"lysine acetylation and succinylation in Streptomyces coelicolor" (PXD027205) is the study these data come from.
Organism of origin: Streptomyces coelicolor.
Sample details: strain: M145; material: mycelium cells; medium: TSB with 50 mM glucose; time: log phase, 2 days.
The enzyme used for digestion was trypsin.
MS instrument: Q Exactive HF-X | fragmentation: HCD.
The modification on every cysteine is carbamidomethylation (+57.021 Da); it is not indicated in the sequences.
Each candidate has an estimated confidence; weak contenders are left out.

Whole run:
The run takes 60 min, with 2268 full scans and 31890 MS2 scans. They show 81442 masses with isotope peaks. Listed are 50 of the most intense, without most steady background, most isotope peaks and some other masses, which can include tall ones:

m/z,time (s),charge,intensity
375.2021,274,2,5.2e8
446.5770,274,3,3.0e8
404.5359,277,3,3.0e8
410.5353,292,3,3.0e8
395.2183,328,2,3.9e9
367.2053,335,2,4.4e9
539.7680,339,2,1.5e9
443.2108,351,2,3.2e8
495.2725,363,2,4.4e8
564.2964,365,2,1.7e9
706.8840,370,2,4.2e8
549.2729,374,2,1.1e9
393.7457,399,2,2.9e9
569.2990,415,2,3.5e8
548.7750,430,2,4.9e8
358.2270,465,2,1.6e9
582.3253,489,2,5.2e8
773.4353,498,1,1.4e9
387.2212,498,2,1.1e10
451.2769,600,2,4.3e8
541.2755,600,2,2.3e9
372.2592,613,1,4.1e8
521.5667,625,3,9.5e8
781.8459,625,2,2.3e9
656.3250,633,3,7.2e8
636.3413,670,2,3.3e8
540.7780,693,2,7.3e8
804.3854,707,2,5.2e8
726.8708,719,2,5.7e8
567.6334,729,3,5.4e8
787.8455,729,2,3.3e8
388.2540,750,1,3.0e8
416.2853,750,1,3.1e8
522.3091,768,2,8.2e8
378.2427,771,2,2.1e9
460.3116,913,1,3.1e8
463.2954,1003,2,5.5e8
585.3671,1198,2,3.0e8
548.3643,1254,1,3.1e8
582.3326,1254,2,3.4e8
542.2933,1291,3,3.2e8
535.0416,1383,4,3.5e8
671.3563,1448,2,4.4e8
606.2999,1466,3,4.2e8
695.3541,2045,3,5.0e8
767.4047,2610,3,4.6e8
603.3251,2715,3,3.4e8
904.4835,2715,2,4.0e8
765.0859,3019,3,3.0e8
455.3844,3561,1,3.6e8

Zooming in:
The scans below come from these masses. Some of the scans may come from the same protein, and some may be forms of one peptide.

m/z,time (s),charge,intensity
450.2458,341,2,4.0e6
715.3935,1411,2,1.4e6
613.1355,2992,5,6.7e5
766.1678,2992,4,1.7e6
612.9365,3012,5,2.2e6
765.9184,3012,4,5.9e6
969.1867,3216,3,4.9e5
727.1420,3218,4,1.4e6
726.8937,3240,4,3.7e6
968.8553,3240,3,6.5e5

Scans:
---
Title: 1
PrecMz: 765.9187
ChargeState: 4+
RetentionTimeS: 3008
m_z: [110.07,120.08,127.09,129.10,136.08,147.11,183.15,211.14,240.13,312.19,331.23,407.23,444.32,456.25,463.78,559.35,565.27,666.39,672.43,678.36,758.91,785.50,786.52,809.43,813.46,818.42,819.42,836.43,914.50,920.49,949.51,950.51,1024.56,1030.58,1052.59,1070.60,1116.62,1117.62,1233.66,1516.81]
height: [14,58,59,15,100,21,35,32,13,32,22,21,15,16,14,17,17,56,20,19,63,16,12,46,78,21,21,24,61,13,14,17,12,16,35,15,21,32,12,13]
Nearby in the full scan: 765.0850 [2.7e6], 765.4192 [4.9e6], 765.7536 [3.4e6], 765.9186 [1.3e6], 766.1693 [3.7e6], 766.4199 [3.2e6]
Call: RADLPLFLGSYPITPASDILHELSK[+42.0106]HK (confidence 90%)
From: Oxidoreductase (SCO4595, Q9F2W6)
What each peak is: y1 147.11 | y7 920.49 | y13 1516.81 | y13^2 758.91 | y14^2 809.43 | y16^2 914.50 | b4 456.25 | b6 666.39 | b7 813.46 | b7^2 407.23 | b8^2 463.78 | b10 1070.60 | b11 1233.66 | y1-H2O 129.10 | b10-H2O 1052.59 | int(LP-CO) 183.15 | int(LP) 211.14 | int(PIT) 312.19 | immonium H 110.07 | immonium F 120.08 | immonium Y 136.08

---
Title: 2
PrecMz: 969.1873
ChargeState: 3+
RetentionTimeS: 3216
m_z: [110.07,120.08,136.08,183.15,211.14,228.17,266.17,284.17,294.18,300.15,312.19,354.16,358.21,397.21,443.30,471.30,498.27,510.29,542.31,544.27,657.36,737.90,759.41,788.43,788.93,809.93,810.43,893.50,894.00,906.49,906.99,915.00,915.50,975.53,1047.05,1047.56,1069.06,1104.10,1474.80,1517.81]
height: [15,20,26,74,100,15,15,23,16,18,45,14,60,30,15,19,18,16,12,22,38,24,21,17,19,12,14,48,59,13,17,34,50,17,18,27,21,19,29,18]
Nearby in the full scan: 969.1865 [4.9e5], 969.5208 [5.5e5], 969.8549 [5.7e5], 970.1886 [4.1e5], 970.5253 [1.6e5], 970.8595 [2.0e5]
Call: ADLPLFLGSYPITPASDILHELSK[+43.0058]HK (confidence 35%)
From: Oxidoreductase (SCO4595, Q9F2W6), if the peptide is right
What each peak is: y2 284.17 | y4 542.31 | y13 1517.81 | y13^2 759.41 | y14^2 809.93 | y16^2 915.00 | b3 300.15 | b4 397.21 | b5 510.29 | b6 657.36 | y16-NH3^2 906.49 | int(PIT-H2O) 294.18 | int(PIT) 312.19 | int(PLF) 358.21 | int(LPLF) 471.30 | immonium H 110.07 | immonium F 120.08 | immonium Y 136.08 | y14^2 isotope 810.43 | y16^2 isotope 915.50

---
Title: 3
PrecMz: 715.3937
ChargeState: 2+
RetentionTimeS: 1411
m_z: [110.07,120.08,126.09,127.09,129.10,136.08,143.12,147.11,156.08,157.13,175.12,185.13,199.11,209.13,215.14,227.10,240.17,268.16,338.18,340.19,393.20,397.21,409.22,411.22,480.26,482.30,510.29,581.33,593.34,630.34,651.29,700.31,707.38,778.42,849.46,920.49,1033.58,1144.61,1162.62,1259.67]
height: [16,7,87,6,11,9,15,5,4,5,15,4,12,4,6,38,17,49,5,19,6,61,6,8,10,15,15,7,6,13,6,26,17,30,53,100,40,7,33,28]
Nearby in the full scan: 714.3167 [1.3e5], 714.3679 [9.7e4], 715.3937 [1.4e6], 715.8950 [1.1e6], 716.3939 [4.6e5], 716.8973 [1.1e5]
Call: K[+42.0106]PEIAAANIAAYR (confidence 99%)
From: Oxidoreductase (SCO4595, Q9F2W6)
What each peak is: y1 175.12 | y2 338.18 | y3 409.22 | y4 480.26 | y5 593.34 | y6 707.38 | y7 778.42 | y8 849.46 | y9 920.49 | y10 1033.58 | y11 1162.62 | y12 1259.67 | y12^2 630.34 | b2 268.16 | b3 397.21 | b4 510.29 | b5 581.33 | y11-H2O 1144.61 | a1 143.12 | a2 240.17 | int(IA-CO) 157.13 | int(IA) 185.13 | int(PE-CO) 199.11 | int(PE) 227.10 | int(PEI) 340.19 | int(PEIA) 411.22 | immonium K(ac)-NH3 126.09 | immonium Y 136.08

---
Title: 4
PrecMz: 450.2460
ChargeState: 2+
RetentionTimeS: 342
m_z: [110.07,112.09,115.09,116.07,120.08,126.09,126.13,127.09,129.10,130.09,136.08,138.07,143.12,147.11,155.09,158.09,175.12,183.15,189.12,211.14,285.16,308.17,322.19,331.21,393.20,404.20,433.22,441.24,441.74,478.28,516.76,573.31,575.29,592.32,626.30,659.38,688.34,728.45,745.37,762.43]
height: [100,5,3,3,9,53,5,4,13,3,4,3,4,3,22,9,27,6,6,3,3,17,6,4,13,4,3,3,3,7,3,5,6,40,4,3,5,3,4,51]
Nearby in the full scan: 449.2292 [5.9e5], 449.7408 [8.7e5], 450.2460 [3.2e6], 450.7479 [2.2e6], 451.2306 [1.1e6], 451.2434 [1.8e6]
Call: HK[+42.0106]NFGVR (confidence 99%)
From: Oxidoreductase (SCO4595, Q9F2W6)
What each peak is: y1 175.12 | y3 331.21 | y4 478.28 | y5 592.32 | y6 762.43 | b2 308.17 | b5 626.30 | y1-NH3 158.09 | y5-NH3 575.29 | b3-H2O 404.20 | precursor-H2O^2 441.24 | precursor-NH3^2 441.74 | int(K[+42.0106]N) 285.16 | immonium H 110.07 | immonium R-NH3 112.09 | immonium F 120.08 | immonium K(ac)-NH3 126.09 | immonium K(ac) 143.12

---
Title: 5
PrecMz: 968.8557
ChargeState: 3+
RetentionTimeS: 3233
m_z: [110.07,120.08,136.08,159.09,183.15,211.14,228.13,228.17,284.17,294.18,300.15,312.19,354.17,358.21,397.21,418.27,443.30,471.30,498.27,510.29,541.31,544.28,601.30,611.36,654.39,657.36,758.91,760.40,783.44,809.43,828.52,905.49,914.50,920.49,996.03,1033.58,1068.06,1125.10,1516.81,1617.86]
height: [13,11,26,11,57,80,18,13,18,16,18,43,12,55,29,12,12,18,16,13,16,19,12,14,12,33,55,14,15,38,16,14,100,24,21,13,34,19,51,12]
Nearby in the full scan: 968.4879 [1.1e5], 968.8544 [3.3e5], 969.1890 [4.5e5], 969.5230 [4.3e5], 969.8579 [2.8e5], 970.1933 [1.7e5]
Relative to scan 1, this peptide measures about 156.10 Da lighter. Shared peaks include scan 1's y7, y13, y13^2 and y14^2. Shifted by that mass: that scan's b4 to 300.15 (b3 here), b6 to 510.29 (b5 here), b7 to 657.36 (b6 here), b10 to 914.50 (b9 here).
Call: ADLPLFLGSYPITPASDILHELSK[+42.0106]HK (confidence 98%)
From: Oxidoreductase (SCO4595, Q9F2W6)
What each peak is: y2 284.17 | y4 541.31 | y5 654.39 | y6 783.44 | y7 920.49 | y8 1033.58 | y13 1516.81 | y13^2 758.91 | y14 1617.86 | y14^2 809.43 | y17^2 996.03 | y19^2 1068.06 | b3 300.15 | b4 397.21 | b5 510.29 | b6 657.36 | b9 914.50 | y16-H2O^2 905.49 | int(LP-CO) 183.15 | int(LP) 211.14 | int(PIT-H2O) 294.18 | int(PIT) 312.19 | int(PLF) 358.21 | int(LPLF) 471.30 | immonium H 110.07 | immonium F 120.08 | immonium Y 136.08

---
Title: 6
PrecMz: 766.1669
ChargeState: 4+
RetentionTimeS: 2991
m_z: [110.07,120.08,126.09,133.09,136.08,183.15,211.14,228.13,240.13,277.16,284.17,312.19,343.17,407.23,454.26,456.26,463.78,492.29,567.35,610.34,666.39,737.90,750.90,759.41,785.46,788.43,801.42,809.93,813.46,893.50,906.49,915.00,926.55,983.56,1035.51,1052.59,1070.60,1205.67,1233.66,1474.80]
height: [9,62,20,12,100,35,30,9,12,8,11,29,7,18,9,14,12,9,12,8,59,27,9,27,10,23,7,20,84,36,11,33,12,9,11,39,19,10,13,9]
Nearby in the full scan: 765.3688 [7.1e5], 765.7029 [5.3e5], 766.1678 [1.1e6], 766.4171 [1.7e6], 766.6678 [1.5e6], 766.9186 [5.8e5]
Call: no peptide assigned

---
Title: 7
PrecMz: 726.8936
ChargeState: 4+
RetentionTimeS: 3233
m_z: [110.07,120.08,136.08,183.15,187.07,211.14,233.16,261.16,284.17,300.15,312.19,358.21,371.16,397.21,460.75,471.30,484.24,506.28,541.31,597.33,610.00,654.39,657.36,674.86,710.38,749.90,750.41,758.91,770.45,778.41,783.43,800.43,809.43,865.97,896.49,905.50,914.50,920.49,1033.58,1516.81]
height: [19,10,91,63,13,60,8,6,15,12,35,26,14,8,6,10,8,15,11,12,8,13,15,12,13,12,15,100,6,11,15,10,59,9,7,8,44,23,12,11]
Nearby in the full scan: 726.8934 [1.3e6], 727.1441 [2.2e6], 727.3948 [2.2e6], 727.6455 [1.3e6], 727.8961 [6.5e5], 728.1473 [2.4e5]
Same neutral mass as scan 5, at another charge and at about the same time. The peaks in common include that scan's y4, y5, y6, y7, y8, y13, y13^2 and y14^2.
Call: ADLPLFLGSYPITPASDILHELSK[+42.0106]HK (confidence 99%)
From: Oxidoreductase (SCO4595, Q9F2W6)
What each peak is: y2 284.17 | y4 541.31 | y5 654.39 | y6 783.43 | y7 920.49 | y7^2 460.75 | y8 1033.58 | y11^2 674.86 | y12^2 710.38 | y13 1516.81 | y13^2 758.91 | y13^3 506.28 | y14^2 809.43 | y15^2 865.97 | y16^3 610.00 | b2 187.07 | b3 300.15 | b4 397.21 | b6 657.36 | b7 770.45 | b9 914.50 | y13-H2O^2 749.90 | y14-H2O^2 800.43 | y16-H2O^2 905.50 | b9-H2O 896.49 | int(LP-CO) 183.15 | int(LP) 211.14 | int(LF-CO) 233.16 | int(LF) 261.16 | int(PIT) 312.19 | int(PLF) 358.21 | int(PASD) 371.16 | int(LPLF) 471.30 | int(PASDI) 484.24 | immonium H 110.07 | immonium F 120.08 | immonium Y 136.08 | y13-H2O^2 isotope 750.41

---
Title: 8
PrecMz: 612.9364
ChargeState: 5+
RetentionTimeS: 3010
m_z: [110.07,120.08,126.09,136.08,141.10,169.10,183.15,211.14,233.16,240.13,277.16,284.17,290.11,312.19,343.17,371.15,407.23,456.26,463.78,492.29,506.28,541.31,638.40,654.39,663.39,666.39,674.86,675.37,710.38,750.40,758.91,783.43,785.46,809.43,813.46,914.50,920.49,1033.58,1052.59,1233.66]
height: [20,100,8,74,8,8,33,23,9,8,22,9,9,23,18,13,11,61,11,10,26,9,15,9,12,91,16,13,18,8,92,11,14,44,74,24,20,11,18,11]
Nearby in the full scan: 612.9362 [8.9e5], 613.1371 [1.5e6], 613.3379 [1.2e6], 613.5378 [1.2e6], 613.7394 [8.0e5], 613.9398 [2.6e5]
Same neutral mass as scan 1, in a different charge state and at about the same time. Recurring here: scan 1's b7, b7^2, b8^2, b11, y7, y13^2, y14^2 and y16^2.
Call: RADLPLFLGSYPITPASDILHELSK[+42.0106]HK (confidence 98%)
From: Oxidoreductase (SCO4595, Q9F2W6)
What each peak is: y2 284.17 | y4 541.31 | y5 654.39 | y6 783.43 | y7 920.49 | y8 1033.58 | y11^2 674.86 | y12^2 710.38 | y13^2 758.91 | y13^3 506.28 | y14^2 809.43 | y16^2 914.50 | b3 343.17 | b4 456.26 | b5^2 277.16 | b6 666.39 | b7 813.46 | b7^2 407.23 | b8^2 463.78 | b9^2 492.29 | b11 1233.66 | b10-H2O 1052.59 | a6 638.40 | a7 785.46 | int(PA-CO) 141.10 | int(PA) 169.10 | int(LP-CO) 183.15 | int(LP) 211.14 | int(PIT) 312.19 | int(PASD) 371.15 | immonium H 110.07 | immonium F 120.08 | immonium K(ac)-NH3 126.09 | immonium Y 136.08

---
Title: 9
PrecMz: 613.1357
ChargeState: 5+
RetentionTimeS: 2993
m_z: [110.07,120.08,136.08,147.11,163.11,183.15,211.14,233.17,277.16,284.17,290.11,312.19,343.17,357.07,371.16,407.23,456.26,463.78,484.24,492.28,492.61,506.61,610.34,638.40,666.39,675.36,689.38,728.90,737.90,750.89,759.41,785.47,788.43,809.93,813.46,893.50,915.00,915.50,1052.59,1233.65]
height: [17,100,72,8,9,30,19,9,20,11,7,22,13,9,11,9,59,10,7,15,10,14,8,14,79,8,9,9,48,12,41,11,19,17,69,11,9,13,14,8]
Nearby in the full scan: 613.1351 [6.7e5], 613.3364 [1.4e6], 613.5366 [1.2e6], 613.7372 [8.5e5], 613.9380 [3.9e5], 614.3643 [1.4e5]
Compared with scan 1, this peptide measures about 1.00 Da heavier. Recurring here: scan 1's b4, b6, b7, b7^2, b8^2, b11 and y1. Moved by the same mass, divided by the ion's charge: scan 1's y13^2 to 759.41, y14^2 to 809.93, y16^2 to 915.00.
Call: RADLPLFLGSYPITPASDILHELSK[+43.0058]HK (confidence 75%)
From: Oxidoreductase (SCO4595, Q9F2W6), if the peptide is right
What each peak is: y1 147.11 | y2 284.17 | y11^2 675.36 | y13^2 759.41 | y13^3 506.61 | y14^2 809.93 | y16^2 915.00 | y16^3 610.34 | b3 343.17 | b4 456.26 | b5^2 277.16 | b6 666.39 | b7 813.46 | b7^2 407.23 | b8^2 463.78 | b11 1233.65 | y13-NH3^2 750.89 | b10-H2O 1052.59 | a7 785.47 | int(LP-CO) 183.15 | int(LP) 211.14 | int(PIT) 312.19 | int(PASD) 371.16 | int(PASDI) 484.24 | immonium H 110.07 | immonium F 120.08 | immonium Y 136.08 | y16^2 isotope 915.50

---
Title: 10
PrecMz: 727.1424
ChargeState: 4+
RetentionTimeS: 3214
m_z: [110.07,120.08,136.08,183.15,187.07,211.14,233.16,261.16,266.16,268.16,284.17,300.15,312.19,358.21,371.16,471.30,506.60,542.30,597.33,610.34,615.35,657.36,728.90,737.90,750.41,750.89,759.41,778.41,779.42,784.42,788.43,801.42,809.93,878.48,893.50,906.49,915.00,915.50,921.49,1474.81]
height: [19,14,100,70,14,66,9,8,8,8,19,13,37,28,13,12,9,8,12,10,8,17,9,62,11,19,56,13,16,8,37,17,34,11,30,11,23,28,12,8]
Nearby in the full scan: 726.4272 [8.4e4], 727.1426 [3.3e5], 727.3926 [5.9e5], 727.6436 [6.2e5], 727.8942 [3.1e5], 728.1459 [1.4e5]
Call: ADLPLFLGSYPITPASDILHELSK[+43.0058]HK (confidence 40%)
From: Oxidoreductase (SCO4595, Q9F2W6), if the peptide is right
What each peak is: y2 284.17 | y4 542.30 | y6 784.42 | y7 921.49 | y13^2 759.41 | y13^3 506.60 | y14^2 809.93 | y16^2 915.00 | y16^3 610.34 | y20^3 750.41 | b2 187.07 | b3 300.15 | b6 657.36 | y2-H2O 266.16 | y13-NH3^2 750.89 | y14-NH3^2 801.42 | y16-NH3^2 906.49 | int(LP-CO) 183.15 | int(LP) 211.14 | int(LF-CO) 233.16 | int(LF) 261.16 | int(PIT) 312.19 | int(PLF) 358.21 | int(PASD) 371.16 | int(LPLF) 471.30 | int(PLFLGS) 615.35 | immonium H 110.07 | immonium F 120.08 | immonium Y 136.08 | y16^2 isotope 915.50

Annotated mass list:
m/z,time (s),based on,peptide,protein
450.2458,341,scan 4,HK[+42.0106]NFGVR,Oxidoreductase (Q9F2W6)
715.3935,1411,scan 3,K[+42.0106]PEIAAANIAAYR,Oxidoreductase (Q9F2W6)
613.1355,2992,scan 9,RADLPLFLGSYPITPASDILHELSK[+43.0058]HK (uncertain),"Oxidoreductase (Q9F2W6), if the peptide is right"
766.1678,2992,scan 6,unknown,-
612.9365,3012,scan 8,RADLPLFLGSYPITPASDILHELSK[+42.0106]HK,Oxidoreductase (Q9F2W6)
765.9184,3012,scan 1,RADLPLFLGSYPITPASDILHELSK[+42.0106]HK,Oxidoreductase (Q9F2W6)
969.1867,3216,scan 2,ADLPLFLGSYPITPASDILHELSK[+43.0058]HK (only a guess),"Oxidoreductase (Q9F2W6), if the peptide is right"
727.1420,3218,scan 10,ADLPLFLGSYPITPASDILHELSK[+43.0058]HK (only a guess),"Oxidoreductase (Q9F2W6), if the peptide is right"
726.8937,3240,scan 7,ADLPLFLGSYPITPASDILHELSK[+42.0106]HK,Oxidoreductase (Q9F2W6)
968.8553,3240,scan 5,ADLPLFLGSYPITPASDILHELSK[+42.0106]HK,Oxidoreductase (Q9F2W6)

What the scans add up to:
- Scans 1, 3, 4, 5, 7 and 8: 4 peptides of Oxidoreductase (SCO4595, Q9F2W6). These scans cover residues 220-232 and 281-312 of its 645 residues. Scans 2, 9 and 10 may belong here too.